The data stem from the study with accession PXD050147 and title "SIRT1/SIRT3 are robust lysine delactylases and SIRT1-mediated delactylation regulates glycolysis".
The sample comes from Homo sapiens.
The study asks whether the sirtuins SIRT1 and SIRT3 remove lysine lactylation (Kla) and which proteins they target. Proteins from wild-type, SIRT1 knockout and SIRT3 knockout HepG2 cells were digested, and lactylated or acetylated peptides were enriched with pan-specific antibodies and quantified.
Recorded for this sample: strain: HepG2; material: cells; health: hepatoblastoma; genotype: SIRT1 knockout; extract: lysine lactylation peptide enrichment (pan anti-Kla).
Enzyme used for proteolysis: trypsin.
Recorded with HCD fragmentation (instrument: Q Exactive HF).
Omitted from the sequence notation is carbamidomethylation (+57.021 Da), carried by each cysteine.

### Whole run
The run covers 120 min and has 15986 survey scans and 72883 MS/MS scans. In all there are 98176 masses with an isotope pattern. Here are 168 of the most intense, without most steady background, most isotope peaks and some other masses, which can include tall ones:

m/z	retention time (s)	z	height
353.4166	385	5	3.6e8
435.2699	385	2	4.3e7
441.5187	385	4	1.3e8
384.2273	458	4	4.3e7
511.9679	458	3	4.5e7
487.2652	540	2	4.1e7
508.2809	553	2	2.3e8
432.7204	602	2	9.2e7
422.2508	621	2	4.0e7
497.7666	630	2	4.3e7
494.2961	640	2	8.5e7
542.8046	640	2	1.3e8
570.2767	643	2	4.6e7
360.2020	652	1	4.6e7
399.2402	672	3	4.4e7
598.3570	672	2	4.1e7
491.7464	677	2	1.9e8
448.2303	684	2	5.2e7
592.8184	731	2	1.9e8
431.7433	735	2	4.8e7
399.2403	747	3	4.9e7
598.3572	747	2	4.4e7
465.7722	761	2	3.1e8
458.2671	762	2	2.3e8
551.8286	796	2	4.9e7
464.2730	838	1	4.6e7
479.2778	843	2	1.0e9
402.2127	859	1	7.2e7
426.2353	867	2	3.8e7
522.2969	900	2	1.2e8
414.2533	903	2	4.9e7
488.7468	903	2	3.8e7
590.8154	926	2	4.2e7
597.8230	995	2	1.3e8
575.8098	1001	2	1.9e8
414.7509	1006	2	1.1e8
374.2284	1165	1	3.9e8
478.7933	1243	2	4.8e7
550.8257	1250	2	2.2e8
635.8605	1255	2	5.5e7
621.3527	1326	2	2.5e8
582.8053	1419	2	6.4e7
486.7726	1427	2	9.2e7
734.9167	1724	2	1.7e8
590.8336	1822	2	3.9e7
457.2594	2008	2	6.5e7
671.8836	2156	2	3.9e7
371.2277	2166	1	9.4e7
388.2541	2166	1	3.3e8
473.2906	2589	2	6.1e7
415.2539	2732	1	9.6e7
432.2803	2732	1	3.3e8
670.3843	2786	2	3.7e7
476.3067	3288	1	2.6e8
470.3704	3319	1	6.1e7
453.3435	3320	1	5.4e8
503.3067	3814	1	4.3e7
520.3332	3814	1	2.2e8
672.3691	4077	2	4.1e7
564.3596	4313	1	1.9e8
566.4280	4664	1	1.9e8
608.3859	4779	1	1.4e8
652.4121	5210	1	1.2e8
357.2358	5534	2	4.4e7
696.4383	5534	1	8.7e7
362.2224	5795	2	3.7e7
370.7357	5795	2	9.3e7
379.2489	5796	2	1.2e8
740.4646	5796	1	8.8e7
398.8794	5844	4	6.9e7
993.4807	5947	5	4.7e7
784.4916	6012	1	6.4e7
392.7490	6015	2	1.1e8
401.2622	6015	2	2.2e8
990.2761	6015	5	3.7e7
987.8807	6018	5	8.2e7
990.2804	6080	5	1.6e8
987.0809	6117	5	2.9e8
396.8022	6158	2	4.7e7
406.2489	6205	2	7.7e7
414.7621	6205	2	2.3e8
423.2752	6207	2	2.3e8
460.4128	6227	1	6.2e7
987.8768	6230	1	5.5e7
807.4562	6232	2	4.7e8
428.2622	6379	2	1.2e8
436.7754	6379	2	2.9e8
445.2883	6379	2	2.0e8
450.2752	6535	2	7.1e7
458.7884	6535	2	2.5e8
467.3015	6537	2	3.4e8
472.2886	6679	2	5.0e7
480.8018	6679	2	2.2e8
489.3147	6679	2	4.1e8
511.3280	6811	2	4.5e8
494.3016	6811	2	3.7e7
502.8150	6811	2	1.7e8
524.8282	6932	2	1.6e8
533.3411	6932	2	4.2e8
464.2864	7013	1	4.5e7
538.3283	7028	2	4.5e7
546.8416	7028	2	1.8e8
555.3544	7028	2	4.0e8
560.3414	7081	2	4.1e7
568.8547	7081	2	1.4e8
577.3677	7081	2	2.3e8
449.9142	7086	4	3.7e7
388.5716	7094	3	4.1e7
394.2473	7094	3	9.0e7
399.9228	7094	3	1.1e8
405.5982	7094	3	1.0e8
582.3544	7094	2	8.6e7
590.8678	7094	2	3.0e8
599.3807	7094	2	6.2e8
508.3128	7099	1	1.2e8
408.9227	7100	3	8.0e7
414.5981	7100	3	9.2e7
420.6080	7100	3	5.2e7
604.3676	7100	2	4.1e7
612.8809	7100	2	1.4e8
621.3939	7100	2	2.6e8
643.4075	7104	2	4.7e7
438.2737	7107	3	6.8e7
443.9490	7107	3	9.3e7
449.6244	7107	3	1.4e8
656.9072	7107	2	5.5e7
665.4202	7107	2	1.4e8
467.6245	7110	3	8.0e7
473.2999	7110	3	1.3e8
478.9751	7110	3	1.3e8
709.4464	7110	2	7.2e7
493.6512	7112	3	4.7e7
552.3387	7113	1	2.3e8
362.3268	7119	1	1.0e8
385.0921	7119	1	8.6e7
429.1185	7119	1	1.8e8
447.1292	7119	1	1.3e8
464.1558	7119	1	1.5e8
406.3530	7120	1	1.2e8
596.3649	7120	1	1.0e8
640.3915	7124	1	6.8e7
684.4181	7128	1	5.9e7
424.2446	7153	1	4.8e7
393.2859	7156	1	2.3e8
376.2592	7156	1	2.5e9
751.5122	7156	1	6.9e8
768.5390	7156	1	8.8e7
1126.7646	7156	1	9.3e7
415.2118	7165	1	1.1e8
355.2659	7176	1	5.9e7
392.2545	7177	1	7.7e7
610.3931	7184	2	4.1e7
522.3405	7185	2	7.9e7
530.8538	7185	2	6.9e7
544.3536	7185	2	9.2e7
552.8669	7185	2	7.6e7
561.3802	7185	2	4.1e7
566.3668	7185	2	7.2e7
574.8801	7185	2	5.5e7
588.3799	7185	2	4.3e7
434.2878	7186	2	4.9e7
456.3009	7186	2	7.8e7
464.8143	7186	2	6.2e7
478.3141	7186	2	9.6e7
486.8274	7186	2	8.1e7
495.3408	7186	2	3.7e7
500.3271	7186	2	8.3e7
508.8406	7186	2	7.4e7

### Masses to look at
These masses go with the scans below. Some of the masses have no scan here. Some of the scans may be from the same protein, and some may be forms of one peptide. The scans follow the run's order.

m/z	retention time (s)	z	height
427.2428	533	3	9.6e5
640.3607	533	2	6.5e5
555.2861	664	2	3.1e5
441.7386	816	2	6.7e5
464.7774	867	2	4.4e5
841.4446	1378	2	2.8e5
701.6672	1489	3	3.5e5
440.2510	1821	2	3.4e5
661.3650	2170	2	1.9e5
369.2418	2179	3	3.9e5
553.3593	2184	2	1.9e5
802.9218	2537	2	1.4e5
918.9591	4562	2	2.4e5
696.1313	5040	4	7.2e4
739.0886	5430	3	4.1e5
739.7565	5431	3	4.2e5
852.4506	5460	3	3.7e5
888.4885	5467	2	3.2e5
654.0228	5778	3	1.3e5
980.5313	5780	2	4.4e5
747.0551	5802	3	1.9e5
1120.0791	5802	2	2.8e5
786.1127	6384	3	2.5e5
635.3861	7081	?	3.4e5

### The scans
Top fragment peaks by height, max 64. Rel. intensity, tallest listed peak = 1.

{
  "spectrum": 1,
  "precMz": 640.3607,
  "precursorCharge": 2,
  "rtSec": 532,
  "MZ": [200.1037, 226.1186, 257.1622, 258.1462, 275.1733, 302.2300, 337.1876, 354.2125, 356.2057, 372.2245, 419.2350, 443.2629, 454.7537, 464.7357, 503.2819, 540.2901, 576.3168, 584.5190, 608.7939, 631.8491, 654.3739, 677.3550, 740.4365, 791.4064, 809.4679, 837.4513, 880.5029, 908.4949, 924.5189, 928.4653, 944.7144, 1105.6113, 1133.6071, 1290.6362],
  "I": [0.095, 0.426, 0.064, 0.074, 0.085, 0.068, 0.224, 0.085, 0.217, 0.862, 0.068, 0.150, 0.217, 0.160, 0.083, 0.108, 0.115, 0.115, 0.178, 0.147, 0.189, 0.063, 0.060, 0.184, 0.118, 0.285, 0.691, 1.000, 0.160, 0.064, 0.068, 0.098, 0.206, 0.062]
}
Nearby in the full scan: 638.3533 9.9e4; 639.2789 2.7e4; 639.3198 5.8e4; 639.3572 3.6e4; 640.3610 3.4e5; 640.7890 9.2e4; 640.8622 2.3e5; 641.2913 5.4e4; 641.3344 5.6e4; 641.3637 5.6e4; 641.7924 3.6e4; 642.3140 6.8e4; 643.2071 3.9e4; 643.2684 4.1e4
Assignment: AQRPSPK[+72.0211]APQK [fair]
Source protein: Protein capicua homolog (CIC, Q96RK0), if the peptide is right
Assignments: b8 at 908.4949 | y3 at 372.2245 | a8 at 880.5029 | internal PQ at 226.1186 | b7 at 837.4513 | b8++ at 454.7537 | b3 at 356.2057 | b10 at 1133.6071 | y8 at 924.5189 | y4 at 443.2629 | p-NH3++ at 631.8491 | a7 at 809.4679 | b5 at 540.2901 | a10 at 1105.6113 | b2 at 200.1037 | y2 at 275.1733 | y3-H2O at 354.2125 | b9++ at 503.2819 | y2-NH3 at 258.1462 | b7++ at 419.2350 | y2-H2O at 257.1622 | y6 at 740.4365

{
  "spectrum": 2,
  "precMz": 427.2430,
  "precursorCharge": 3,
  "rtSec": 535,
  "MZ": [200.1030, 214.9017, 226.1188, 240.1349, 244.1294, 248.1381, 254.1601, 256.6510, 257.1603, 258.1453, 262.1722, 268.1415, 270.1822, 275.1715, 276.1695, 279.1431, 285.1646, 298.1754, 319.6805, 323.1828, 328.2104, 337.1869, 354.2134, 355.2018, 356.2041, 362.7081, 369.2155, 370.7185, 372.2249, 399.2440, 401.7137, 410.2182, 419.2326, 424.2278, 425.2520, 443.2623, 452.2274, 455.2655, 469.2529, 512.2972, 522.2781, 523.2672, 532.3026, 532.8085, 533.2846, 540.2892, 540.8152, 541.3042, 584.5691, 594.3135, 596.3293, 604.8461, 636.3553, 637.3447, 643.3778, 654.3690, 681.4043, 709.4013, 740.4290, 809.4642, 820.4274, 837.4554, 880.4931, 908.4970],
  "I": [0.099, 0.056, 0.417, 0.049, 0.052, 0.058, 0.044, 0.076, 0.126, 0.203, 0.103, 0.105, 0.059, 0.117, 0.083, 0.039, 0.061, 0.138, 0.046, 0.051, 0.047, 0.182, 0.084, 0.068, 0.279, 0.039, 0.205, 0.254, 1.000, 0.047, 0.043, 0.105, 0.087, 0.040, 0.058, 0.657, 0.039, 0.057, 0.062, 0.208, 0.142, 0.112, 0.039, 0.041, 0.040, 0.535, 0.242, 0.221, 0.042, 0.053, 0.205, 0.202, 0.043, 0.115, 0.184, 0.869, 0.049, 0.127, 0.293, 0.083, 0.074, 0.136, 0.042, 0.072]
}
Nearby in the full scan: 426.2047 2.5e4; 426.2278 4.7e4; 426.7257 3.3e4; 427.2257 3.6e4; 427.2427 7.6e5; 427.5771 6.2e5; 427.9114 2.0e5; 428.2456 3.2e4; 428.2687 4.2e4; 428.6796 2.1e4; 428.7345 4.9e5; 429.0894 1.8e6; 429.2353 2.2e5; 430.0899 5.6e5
Assignment: AQRPSPK[+72.0211]APQK [fair]
Source protein: Protein capicua homolog (CIC, Q96RK0), if the peptide is right
Assignments: y3 at 372.2249 | y4 at 443.2623 | b5 at 540.2892 | internal PQ at 226.1188 | y6 at 740.4290 | b3 at 356.2041 | y6++ at 370.7185 | y9++ at 540.8152 | a5 at 512.2972 | y10-NH3++ at 596.3293 | internal PK[+72.0211]A at 369.2155 | y2-NH3 at 258.1453 | y10++ at 604.8461 | y5 at 643.3778 | b5-H2O at 522.2781 | internal PK[+72.0211] at 298.1754 | b7 at 837.4554 | y2-H2O at 257.1603 | y2 at 275.1715 | b6 at 637.3447 | b5-NH3 at 523.2672 | b2 at 200.1030 | b7++ at 419.2326 | y3-H2O at 354.2134 | a7 at 809.4642 | b7-NH3 at 820.4274 | b8 at 908.4970 | y3-NH3 at 355.2018 | internal QRPS at 469.2529 | internal QR at 285.1646 | internal PK[+72.0211]-CO at 270.1822 | y4-H2O at 425.2520 | a3 at 328.2104 | internal RP at 254.1601 | y9-NH3++ isotope at 532.8085 | y9-NH3++ at 532.3026

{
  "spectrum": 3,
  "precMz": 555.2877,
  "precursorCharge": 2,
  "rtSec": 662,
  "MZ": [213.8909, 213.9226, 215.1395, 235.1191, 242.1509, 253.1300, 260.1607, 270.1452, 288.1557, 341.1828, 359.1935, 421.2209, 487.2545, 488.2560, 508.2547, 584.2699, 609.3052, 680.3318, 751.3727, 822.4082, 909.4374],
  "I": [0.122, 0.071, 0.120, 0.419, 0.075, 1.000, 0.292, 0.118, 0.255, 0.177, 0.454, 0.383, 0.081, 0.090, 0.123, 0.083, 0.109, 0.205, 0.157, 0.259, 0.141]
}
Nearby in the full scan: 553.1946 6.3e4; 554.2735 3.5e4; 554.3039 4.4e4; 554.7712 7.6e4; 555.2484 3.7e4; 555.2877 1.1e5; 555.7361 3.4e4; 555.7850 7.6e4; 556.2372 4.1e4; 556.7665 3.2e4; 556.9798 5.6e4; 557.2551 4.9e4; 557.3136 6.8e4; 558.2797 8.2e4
Assignment: K[+72.0211]SAAATSPAPH [good]
Source protein: Protein capicua homolog (CIC, Q96RK0)
Assignments: y2 at 253.1300 | b3 at 359.1935 | y2-H2O at 235.1191 | y4 at 421.2209 | a2 at 260.1607 | y9 at 822.4082 | b2 at 288.1557 | y7 at 680.3318 | b3-H2O at 341.1828 | y8 at 751.3727 | y10 at 909.4374 | y5 at 508.2547 | b2-H2O at 270.1452 | y6 at 609.3052

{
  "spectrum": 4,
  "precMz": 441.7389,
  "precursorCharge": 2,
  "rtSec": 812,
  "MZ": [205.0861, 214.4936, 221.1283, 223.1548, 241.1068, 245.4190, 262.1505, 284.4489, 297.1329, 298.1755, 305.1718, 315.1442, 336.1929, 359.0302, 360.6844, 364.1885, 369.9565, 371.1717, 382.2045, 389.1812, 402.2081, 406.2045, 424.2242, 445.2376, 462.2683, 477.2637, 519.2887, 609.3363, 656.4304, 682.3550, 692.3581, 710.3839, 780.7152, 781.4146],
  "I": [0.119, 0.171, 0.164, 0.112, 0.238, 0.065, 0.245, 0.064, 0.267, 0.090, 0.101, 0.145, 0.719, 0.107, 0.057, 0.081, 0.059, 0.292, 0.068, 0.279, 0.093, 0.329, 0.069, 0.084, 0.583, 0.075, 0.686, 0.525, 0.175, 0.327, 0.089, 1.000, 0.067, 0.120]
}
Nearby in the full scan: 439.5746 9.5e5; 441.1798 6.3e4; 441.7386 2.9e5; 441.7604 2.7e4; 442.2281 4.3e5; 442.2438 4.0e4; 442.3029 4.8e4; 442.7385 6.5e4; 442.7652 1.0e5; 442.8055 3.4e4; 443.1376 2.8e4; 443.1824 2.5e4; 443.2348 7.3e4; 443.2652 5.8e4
Assignment: TATFK[+72.0211]SR [fair]
Source protein: Protein capicua homolog (CIC, Q96RK0), if the peptide is right
Assignments: y5 at 710.3839 | y3 at 462.2683 | y4 at 609.3363 | y2 at 262.1505 | y6 at 781.4146 | y4++ at 305.1718 | y3-NH3 at 445.2376 | y6-H2O++ at 382.2045

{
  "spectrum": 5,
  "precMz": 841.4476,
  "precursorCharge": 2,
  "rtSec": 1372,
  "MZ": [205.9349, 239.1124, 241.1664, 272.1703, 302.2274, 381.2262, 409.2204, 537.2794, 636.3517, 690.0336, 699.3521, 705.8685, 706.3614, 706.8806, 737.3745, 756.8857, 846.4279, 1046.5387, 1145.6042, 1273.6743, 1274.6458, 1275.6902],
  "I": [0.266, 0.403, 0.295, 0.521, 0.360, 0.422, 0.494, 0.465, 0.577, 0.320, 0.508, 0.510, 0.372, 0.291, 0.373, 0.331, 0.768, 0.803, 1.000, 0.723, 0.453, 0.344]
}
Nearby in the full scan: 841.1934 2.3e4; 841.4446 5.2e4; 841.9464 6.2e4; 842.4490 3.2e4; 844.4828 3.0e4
Assignment: AVTHQVK[+72.0211]FGQQNPR [tentative]
Source protein: Zinc finger CCCH domain-containing protein 15 (ZC3H15, Q8WU90), if the peptide is right
Assignments: y9 at 1145.6042 | y8 at 1046.5387 | y7 at 846.4279 | y10 at 1273.6743 | b6 at 636.3517 | y2 at 272.1703 | b12++ at 705.8685 | y6 at 699.3521 | b4 at 409.2204 | b5 at 537.2794 | a4 at 381.2262 | internal TH at 239.1124

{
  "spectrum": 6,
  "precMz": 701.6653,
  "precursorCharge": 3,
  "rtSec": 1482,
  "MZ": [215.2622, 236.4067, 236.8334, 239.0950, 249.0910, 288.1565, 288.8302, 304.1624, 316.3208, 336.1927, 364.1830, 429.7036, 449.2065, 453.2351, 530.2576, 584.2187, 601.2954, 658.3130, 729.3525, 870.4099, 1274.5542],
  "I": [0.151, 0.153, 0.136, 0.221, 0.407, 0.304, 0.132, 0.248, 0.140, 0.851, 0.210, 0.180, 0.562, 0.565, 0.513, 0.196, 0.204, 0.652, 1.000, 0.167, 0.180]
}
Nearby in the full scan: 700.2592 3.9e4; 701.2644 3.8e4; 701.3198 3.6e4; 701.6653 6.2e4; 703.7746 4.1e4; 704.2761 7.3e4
Assignment: K[+72.0211]YVEEHGAGSSGVAGAPEER as its M+1 isotope [tentative]
Source protein: Protein capicua homolog (CIC, Q96RK0), if the peptide is right
Assignments: y7 at 729.3525 | a2 at 336.1927 | y6 at 658.3130 | b7-H2O++ at 449.2065 | y4 at 530.2576 | y2 at 304.1624 | b2 at 364.1830 | y5 at 601.2954 | b6++ at 429.7036 | b12 at 1274.5542

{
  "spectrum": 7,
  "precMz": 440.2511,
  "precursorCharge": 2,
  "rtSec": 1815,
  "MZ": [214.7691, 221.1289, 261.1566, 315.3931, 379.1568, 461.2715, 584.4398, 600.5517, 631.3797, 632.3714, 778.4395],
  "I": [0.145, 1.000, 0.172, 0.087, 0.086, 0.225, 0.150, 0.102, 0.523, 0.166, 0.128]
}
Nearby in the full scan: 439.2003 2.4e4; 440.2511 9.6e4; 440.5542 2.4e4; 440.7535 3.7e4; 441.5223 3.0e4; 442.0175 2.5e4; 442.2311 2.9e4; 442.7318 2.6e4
Assignment: TFGLK[+72.0211]NK [good]
Source protein: Zinc finger CCCH domain-containing protein 15 (ZC3H15, Q8WU90)
Assignments: a2 at 221.1289 | y5 at 631.3797 | y3 at 461.2715 | y2 at 261.1566 | y6 at 778.4395

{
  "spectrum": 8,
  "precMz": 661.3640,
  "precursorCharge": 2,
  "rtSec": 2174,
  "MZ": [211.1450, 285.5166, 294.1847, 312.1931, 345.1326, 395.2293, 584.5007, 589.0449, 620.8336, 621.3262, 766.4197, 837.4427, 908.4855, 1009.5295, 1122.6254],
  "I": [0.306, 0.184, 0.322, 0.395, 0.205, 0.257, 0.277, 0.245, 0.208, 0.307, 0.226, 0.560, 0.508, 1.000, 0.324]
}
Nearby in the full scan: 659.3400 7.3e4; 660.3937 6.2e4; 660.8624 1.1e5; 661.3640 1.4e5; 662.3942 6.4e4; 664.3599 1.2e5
Assignment: TPLTAAQQK[+72.0211]YK as its M+1 isotope [fair] or TPLTAAQQKYK[+72.0211] as its M+1 isotope [speculative]
Too few site-determining ions to place the modification firmly.
Source protein: Protein capicua homolog (CIC, Q96RK0), if the peptide is right
Assignments (first sequence): y8 at 1009.5295 | y6 at 837.4427 | y7 at 908.4855 | b3 at 312.1931 | y9 at 1122.6254 | b3-H2O at 294.1847 | y4-NH3 at 621.3262 | internal PL at 211.1450 | b4-H2O at 395.2293 | y5 at 766.4197

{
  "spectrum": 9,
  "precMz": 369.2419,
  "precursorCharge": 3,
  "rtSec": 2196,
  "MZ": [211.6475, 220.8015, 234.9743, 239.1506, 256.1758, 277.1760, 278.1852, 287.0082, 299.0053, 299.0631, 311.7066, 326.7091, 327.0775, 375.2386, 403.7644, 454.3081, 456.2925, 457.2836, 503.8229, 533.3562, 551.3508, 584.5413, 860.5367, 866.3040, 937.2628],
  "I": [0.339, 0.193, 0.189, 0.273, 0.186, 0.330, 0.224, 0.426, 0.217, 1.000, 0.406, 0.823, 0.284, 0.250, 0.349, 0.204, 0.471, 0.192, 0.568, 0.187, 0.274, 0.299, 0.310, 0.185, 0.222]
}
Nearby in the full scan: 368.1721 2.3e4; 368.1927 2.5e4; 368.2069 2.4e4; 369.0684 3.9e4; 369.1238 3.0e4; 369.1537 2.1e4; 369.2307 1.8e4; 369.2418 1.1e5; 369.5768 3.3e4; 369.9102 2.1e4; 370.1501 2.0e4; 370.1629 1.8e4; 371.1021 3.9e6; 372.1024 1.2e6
Assignment: VK[+72.0211]VRPPPLK [good]
Source protein: Protein capicua homolog (CIC, Q96RK0)
Assignments: b5++ at 326.7091 | y8++ at 503.8229 | internal K[+72.0211]VR at 456.2925 | y7++ at 403.7644 | y5 at 551.3508 | b6++ at 375.2386 | b4++ at 278.1852 | y4 at 454.3081

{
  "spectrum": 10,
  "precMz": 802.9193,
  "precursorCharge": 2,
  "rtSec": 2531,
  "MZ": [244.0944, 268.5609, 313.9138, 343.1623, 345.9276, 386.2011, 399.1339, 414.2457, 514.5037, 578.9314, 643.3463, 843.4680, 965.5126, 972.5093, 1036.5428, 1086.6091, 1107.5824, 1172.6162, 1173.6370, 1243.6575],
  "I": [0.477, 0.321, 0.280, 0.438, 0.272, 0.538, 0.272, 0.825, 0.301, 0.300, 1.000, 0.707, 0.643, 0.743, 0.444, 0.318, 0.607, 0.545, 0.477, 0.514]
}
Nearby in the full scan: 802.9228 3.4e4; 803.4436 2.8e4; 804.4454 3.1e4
Assignment: SSSVASLEK[+72.0211]GTAPAAR as its M+1 isotope [tentative]
Source protein: Protein capicua homolog (CIC, Q96RK0), if the peptide is right
Assignments: y7 at 643.3463 | y4 at 414.2457 | y9 at 972.5093 | y8 at 843.4680 | y11 at 1172.6162 | y12 at 1243.6575 | b3-H2O at 244.0944 | b4-H2O at 343.1623

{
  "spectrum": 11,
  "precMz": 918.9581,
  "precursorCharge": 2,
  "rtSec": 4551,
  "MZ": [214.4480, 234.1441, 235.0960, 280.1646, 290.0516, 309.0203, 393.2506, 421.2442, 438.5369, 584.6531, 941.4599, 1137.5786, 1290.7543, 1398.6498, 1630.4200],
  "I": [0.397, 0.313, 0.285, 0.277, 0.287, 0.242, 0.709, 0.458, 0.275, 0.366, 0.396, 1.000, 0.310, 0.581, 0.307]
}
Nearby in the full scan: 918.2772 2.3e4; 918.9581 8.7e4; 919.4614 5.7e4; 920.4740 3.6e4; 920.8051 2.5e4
Assignment: EPVICTPVSSGFEK[+72.0211]SK [speculative]
Source protein: Gem-associated protein 5 (GEMIN5, Q8TEQ6), if the peptide is right
Assignments: y10 at 1137.5786 | y12 at 1398.6498 | b4-H2O at 421.2442 | y8 at 941.4599 | y2 at 234.1441

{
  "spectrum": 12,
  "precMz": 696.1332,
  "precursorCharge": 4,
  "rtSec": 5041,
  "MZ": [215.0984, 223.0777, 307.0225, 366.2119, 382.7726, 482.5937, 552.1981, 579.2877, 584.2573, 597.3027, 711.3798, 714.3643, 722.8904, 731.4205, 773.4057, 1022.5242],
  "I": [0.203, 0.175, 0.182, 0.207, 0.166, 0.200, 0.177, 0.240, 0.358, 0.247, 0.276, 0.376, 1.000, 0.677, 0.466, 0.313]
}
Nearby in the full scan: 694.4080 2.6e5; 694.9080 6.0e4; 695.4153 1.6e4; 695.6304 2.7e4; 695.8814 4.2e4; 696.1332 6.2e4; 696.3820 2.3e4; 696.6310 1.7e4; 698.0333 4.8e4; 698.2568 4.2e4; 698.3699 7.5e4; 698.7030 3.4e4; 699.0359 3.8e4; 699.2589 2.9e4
Assignment: HLSASTPK[+72.0211]AGVLTPPDLGPHPPPPAPR as its M+2 isotope [tentative]
Source protein: Protein capicua homolog (CIC, Q96RK0), if the peptide is right
Assignments: y14++ at 722.8904 | y7 at 731.4205 | y15++ at 773.4057 | y14-NH3++ at 714.3643 | b10 at 1022.5242 | b6 at 597.3027 | b6-H2O at 579.2877 | y7++ at 366.2119

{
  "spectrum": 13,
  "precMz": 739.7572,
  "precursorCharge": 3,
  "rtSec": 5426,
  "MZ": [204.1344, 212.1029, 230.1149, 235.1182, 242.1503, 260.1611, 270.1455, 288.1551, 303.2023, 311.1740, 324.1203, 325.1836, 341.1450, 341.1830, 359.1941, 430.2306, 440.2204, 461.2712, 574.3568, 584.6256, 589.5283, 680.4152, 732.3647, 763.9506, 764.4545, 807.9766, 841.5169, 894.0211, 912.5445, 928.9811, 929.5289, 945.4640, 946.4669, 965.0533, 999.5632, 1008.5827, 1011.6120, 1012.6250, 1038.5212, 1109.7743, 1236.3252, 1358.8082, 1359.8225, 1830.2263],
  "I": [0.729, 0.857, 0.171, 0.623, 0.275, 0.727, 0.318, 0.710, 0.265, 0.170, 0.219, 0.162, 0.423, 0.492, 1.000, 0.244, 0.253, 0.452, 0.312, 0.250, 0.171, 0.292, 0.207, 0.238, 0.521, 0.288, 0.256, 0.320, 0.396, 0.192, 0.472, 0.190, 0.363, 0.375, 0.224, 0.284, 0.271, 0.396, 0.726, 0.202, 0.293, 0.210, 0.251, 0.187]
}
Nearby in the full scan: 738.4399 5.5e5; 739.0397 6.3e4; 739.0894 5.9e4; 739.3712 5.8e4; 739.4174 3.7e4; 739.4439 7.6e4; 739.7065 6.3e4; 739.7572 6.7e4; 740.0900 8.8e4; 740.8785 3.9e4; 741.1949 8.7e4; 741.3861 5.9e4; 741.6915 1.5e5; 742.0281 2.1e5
Assignment: K[+72.0211]SAAATSPAPHLVAGPLLGTVGK as its M+2 isotope [good]
Source protein: Protein capicua homolog (CIC, Q96RK0)
Assignments: b3 at 359.1941 | internal SAA-H2O at 212.1029 | y2 at 204.1344 | a2 at 260.1611 | b2 at 288.1551 | internal PH at 235.1182 | y16++ isotope at 764.4545 | b3-H2O at 341.1830 | y5 at 461.2712 | y10 at 912.5445 | b2-H2O at 270.1455 | y6 at 574.3568 | y11 at 1011.6120 | y3 at 303.2023 | y9 at 841.5169 | y14 isotope at 1359.8225 | b4 at 430.2306 | y16++ at 763.9506 | y22-NH3++ at 999.5632 | y14 at 1358.8082 | internal SAA at 230.1149

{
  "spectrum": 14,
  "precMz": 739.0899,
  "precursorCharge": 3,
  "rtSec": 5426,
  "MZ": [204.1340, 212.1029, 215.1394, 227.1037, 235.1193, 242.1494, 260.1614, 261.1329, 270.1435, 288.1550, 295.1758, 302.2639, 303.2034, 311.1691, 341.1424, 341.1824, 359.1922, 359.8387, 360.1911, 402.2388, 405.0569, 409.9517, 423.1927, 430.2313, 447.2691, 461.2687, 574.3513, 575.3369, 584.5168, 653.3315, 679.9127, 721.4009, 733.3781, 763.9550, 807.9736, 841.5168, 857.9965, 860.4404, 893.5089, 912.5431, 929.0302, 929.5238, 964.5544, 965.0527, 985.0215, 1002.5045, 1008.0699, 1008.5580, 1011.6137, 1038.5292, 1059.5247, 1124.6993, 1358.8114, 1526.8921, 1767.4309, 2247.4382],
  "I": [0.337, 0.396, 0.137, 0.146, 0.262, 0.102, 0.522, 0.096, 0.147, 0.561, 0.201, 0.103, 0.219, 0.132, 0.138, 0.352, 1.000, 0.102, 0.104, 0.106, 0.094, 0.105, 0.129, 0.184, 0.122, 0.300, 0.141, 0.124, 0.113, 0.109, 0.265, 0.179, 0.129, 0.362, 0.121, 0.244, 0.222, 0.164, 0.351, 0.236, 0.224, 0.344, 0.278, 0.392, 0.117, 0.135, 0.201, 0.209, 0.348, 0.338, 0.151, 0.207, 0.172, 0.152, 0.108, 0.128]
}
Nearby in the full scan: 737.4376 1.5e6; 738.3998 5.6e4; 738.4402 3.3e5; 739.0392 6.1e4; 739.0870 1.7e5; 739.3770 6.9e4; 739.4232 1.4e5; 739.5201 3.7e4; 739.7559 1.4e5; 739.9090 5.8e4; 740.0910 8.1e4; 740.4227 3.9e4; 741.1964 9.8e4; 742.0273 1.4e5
Relative to scan 3, this peptide measures about 1105.69 Da heavier. Shared peaks include scan 3's b2 and b3. Moved by the same mass: that scan's y2 to 1358.8114 (y14 here), y4 to 1526.8921 (y16 here).
Assignment: K[+72.0211]SAAATSPAPHLVAGPLLGTVGK [fair]
Source protein: Protein capicua homolog (CIC, Q96RK0), if the peptide is right
Assignments: b3 at 359.1922 | b2 at 288.1550 | a2 at 260.1614 | y21++ isotope at 965.0527 | y16++ at 763.9550 | b3-H2O at 341.1824 | y19++ at 893.5089 | y11 at 1011.6137 | y20++ isotope at 929.5238 | y2 at 204.1340 | y5 at 461.2687 | y21++ at 964.5544 | y14++ at 679.9127 | internal PH at 235.1193 | y9 at 841.5168 | y10 at 912.5431 | y20++ at 929.0302 | y18++ at 857.9965 | y3 at 303.2034 | y12 at 1124.6993 | y22++ at 1008.0699 | b4 at 430.2313 | y14 at 1358.8114 | y16 at 1526.8921 | b2-H2O at 270.1435 | y6 at 574.3513 | internal PHLV at 447.2691

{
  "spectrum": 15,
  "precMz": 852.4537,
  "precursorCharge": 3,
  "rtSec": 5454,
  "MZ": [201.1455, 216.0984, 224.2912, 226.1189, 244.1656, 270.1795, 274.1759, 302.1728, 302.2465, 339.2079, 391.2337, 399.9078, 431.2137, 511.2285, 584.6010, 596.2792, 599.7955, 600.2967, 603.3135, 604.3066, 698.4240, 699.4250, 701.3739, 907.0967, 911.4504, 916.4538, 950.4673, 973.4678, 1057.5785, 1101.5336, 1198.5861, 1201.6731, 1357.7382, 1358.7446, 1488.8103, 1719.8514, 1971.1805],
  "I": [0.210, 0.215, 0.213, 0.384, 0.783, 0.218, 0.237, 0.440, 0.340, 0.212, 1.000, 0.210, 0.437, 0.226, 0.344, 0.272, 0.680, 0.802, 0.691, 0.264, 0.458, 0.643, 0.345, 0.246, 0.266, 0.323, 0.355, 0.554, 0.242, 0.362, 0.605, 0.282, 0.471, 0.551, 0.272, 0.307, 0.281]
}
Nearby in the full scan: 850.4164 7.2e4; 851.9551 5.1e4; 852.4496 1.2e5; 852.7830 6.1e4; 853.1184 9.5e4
Assignment: K[+72.0211]TELLPHPGALGAPGAGGGGAAPDFPK [tentative]
Source protein: Protein capicua homolog (CIC, Q96RK0), if the peptide is right
Assignments: y3 at 391.2337 | y14++ isotope at 600.2967 | y2 at 244.1656 | y5 at 603.3135 | y14++ at 599.7955 | y14 at 1198.5861 | y11 at 973.4678 | b13 isotope at 1358.7446 | b13 at 1357.7382 | b2 at 302.1728 | b3 at 431.2137 | internal PGA at 226.1189 | y13 at 1101.5336 | y10 at 916.4538 | a2 at 274.1759

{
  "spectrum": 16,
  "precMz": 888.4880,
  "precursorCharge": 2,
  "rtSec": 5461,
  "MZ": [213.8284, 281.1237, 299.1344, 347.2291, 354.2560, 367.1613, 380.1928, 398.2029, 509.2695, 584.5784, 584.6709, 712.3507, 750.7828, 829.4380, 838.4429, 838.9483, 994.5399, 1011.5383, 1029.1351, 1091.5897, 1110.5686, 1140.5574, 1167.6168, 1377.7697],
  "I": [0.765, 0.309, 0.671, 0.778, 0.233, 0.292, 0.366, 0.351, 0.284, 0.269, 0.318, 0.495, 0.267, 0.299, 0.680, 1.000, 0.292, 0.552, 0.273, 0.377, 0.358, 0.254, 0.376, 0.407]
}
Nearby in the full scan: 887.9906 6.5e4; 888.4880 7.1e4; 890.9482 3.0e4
Assignment: VPGGSPLGVSLVYSDK[+72.0211]K as its M+1 isotope [speculative] or VPGGSPLGVSLVYSDKK[+72.0211] as its M+1 isotope [speculative]
Too few site-determining ions to place the modification firmly.
Source protein: Protein capicua homolog (CIC, Q96RK0), if the peptide is right
Assignments (first sequence): y16++ isotope at 838.9483 | y2 at 347.2291 | y16++ at 838.4429 | internal PGGS at 299.1344 | y8 at 1011.5383 | y5 at 712.3507 | y12 at 1377.7697 | y10 at 1167.6168 | b5-H2O at 380.1928 | b5 at 398.2029 | y16-H2O++ at 829.4380 | internal PGGSPL at 509.2695

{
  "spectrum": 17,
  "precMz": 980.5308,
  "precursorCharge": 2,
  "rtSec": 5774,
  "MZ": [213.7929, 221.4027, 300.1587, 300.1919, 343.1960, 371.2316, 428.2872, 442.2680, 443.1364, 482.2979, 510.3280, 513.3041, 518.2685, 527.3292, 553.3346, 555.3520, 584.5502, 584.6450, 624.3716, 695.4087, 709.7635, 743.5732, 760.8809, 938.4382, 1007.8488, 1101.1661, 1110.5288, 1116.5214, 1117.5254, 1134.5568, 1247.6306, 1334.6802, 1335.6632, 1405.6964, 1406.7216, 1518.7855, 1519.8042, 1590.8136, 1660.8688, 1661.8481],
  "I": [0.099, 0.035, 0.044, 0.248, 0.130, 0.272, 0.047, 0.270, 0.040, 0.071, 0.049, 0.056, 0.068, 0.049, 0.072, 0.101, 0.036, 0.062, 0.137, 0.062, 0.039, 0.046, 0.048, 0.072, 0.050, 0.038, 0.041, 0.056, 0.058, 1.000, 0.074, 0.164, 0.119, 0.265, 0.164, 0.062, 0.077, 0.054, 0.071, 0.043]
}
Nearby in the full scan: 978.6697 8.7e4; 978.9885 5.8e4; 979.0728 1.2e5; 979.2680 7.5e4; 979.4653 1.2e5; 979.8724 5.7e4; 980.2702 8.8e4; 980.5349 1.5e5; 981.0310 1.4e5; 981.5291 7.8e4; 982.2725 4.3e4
Assignment: VK[+72.0211]AAIASIPVGSFEAGASGR [tentative]
Source protein: Protein capicua homolog (CIC, Q96RK0), if the peptide is right
Assignments: y12 at 1134.5568 | b3 at 371.2316 | b4 at 442.2680 | y15 at 1405.6964 | b2 at 300.1919 | y14 at 1334.6802 | internal K[+72.0211]AA at 343.1960 | b5 at 555.3520 | y13 at 1247.6306 | y10 at 938.4382 | y18 at 1660.8688 | y6 at 518.2685 | b7-H2O at 695.4087 | y16 at 1518.7855 | y12-NH3 at 1117.5254

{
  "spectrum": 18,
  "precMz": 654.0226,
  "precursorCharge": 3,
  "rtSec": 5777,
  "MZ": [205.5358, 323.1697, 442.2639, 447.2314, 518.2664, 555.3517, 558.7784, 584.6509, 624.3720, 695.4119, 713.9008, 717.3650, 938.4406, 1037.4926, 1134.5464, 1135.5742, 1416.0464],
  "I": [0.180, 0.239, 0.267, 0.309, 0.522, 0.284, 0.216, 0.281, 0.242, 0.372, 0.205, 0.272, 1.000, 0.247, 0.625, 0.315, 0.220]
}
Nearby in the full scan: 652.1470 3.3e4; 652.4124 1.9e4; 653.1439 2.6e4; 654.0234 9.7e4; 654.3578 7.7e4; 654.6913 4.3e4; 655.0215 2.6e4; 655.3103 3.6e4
Assignment: VK[+72.0211]AAIASIPVGSFEAGASGR [tentative]
Source protein: Protein capicua homolog (CIC, Q96RK0), if the peptide is right
Assignments: y10 at 938.4406 | y12 at 1134.5464 | y6 at 518.2664 | b7-H2O at 695.4119 | y5 at 447.2314 | b5 at 555.3517 | b4 at 442.2639 | y11 at 1037.4926 | y12-H2O++ at 558.7784

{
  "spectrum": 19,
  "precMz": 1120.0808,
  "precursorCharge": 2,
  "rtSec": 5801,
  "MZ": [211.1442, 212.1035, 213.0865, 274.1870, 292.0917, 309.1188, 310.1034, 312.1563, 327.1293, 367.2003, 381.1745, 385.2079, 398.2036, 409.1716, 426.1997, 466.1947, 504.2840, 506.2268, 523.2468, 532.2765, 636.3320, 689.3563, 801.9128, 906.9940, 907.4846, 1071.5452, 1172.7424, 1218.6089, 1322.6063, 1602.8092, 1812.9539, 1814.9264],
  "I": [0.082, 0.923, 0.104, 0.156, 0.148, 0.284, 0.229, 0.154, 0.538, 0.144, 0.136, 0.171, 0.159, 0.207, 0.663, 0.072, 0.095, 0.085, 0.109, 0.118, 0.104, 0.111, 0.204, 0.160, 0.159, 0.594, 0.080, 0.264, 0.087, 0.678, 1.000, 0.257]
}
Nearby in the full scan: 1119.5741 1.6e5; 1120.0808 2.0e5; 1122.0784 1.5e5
Assignment: NPDVPLPSK[+72.0211]FPGEVGTAGEVR as its M+1 isotope [tentative]
Source protein: Protein capicua homolog (CIC, Q96RK0), if the peptide is right
Assignments: y17 at 1812.9539 | b2 at 212.1035 | y15 at 1602.8092 | b4 at 426.1997 | y11 at 1071.5452 | b3 at 327.1293 | b3-H2O at 309.1188 | y12 at 1218.6089 | b3-NH3 at 310.1034 | b4-NH3 at 409.1716 | y15++ at 801.9128 | internal PSK[+72.0211] at 385.2079 | y17++ at 906.9940 | a4 at 398.2036 | y2 at 274.1870 | internal PDV at 312.1563 | internal PSK[+72.0211]F at 532.2765 | y7 at 689.3563 | b5 at 523.2468 | b6 at 636.3320 | internal PD at 213.0865 | b5-NH3 at 506.2268 | internal PL at 211.1442

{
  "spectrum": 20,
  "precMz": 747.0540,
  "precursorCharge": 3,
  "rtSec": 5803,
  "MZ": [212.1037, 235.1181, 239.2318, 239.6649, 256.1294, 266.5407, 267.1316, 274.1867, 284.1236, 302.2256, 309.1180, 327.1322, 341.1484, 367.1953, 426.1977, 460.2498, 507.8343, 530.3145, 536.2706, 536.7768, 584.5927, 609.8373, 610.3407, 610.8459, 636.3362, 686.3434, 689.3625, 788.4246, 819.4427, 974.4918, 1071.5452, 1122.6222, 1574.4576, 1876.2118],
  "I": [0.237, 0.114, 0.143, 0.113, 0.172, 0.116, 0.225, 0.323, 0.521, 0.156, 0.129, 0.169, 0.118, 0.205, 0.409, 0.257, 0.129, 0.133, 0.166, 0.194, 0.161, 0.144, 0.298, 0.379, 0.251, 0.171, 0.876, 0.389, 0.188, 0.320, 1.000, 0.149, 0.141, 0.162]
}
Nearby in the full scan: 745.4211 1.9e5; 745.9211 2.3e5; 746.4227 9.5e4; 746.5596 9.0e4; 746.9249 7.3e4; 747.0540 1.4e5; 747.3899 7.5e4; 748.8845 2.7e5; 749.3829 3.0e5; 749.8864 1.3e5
Assignment: NPDVPLPSK[+72.0211]FPGEVGTAGEVR as its M+1 isotope [good]
Source protein: Protein capicua homolog (CIC, Q96RK0)
Assignments: y11 at 1071.5452 | y7 at 689.3625 | internal PGE at 284.1236 | b4 at 426.1977 | y8 at 788.4246 | y2 at 274.1867 | y10 at 974.4918 | y4 at 460.2498 | b6 at 636.3362 | b2 at 212.1037 | y11++ isotope at 536.7768 | b3 at 327.1322 | y11++ at 536.2706 | b3-H2O at 309.1180

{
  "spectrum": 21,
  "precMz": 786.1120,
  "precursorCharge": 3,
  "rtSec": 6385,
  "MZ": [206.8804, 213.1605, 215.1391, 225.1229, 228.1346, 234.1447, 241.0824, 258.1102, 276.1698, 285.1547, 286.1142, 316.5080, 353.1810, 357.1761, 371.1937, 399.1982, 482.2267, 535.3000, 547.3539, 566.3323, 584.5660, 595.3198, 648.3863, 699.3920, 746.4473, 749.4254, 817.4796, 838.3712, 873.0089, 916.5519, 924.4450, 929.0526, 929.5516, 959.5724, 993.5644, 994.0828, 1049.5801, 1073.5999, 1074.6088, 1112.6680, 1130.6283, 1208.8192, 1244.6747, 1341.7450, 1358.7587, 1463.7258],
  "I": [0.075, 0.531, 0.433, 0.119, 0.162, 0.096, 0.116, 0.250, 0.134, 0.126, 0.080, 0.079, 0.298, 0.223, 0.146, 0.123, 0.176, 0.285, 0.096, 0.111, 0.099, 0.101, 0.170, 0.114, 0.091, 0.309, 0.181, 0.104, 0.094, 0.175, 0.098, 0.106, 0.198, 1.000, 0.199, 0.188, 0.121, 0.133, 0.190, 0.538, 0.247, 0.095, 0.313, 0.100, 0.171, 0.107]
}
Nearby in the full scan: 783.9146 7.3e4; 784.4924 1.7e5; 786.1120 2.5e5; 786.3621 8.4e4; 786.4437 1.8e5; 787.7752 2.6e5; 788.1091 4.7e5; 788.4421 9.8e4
Assignment: ELQELNELFKPVVAAQK[+72.0211]ISK [speculative]
Source protein: Zinc finger CCCH domain-containing protein 15 (ZC3H15, Q8WU90), if the peptide is right
Assignments: y10 at 1112.6680 | a2 at 215.1391 | b10 at 1244.6747 | b3-H2O at 353.1810 | internal ELN at 357.1761 | y17++ at 993.5644 | y16++ isotope at 929.5516 | y7 at 817.4796 | b4-H2O at 482.2267 | y8 at 916.5519 | b3 at 371.1937 | b2-H2O at 225.1229 | internal PVVAAQ at 566.3323 | y16++ at 929.0526 | b5-H2O at 595.3198 | y4 at 547.3539 | y2 at 234.1447 | y6 at 746.4473

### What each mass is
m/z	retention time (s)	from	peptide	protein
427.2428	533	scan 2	AQRPSPK[+72.0211]APQK (uncertain)	CIC, if the peptide is right
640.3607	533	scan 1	AQRPSPK[+72.0211]APQK (uncertain)	CIC, if the peptide is right
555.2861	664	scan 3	K[+72.0211]SAAATSPAPH	CIC
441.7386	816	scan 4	TATFK[+72.0211]SR (uncertain)	CIC, if the peptide is right
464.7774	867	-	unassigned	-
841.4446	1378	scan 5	AVTHQVK[+72.0211]FGQQNPR (only a guess)	ZC3H15, if the peptide is right
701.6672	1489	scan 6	K[+72.0211]YVEEHGAGSSGVAGAPEER as its M+1 isotope (only a guess)	CIC, if the peptide is right
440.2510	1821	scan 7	TFGLK[+72.0211]NK	ZC3H15
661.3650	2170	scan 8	TPLTAAQQK[+72.0211]YK as its M+1 isotope (uncertain)	CIC, if the peptide is right
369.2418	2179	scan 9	VK[+72.0211]VRPPPLK	CIC
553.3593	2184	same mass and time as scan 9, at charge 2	VK[+72.0211]VRPPPLK	CIC
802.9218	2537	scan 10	SSSVASLEK[+72.0211]GTAPAAR as its M+1 isotope (only a guess)	CIC, if the peptide is right
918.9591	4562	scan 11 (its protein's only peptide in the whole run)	EPVICTPVSSGFEK[+72.0211]SK (only a guess)	GEMIN5, if the peptide is right (rests on one peptide)
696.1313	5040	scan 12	HLSASTPK[+72.0211]AGVLTPPDLGPHPPPPAPR as its M+2 isotope (only a guess)	CIC, if the peptide is right
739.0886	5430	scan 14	K[+72.0211]SAAATSPAPHLVAGPLLGTVGK (uncertain)	CIC, if the peptide is right
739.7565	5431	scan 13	K[+72.0211]SAAATSPAPHLVAGPLLGTVGK as its M+2 isotope	CIC
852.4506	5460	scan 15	K[+72.0211]TELLPHPGALGAPGAGGGGAAPDFPK (only a guess)	CIC, if the peptide is right
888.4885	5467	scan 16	VPGGSPLGVSLVYSDK[+72.0211]K as its M+1 isotope (only a guess)	CIC, if the peptide is right
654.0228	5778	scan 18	VK[+72.0211]AAIASIPVGSFEAGASGR (only a guess)	CIC, if the peptide is right
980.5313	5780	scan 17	VK[+72.0211]AAIASIPVGSFEAGASGR (only a guess)	CIC, if the peptide is right
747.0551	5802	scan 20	NPDVPLPSK[+72.0211]FPGEVGTAGEVR as its M+1 isotope	CIC
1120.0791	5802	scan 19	NPDVPLPSK[+72.0211]FPGEVGTAGEVR as its M+1 isotope (only a guess)	CIC, if the peptide is right
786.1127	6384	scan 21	ELQELNELFKPVVAAQK[+72.0211]ISK (only a guess)	ZC3H15, if the peptide is right
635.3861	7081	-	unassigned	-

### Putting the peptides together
- Scans 3, 9, 13 and 20: 4 peptides of Protein capicua homolog (CIC, Q96RK0). These scans cover residues 815-835, 1642-1664 and 2240-2248 of its 2517 residues. Scans 1, 2, 4, 6, 8, 10, 12, 14, 15, 16, 17, 18 and 19 may belong here too.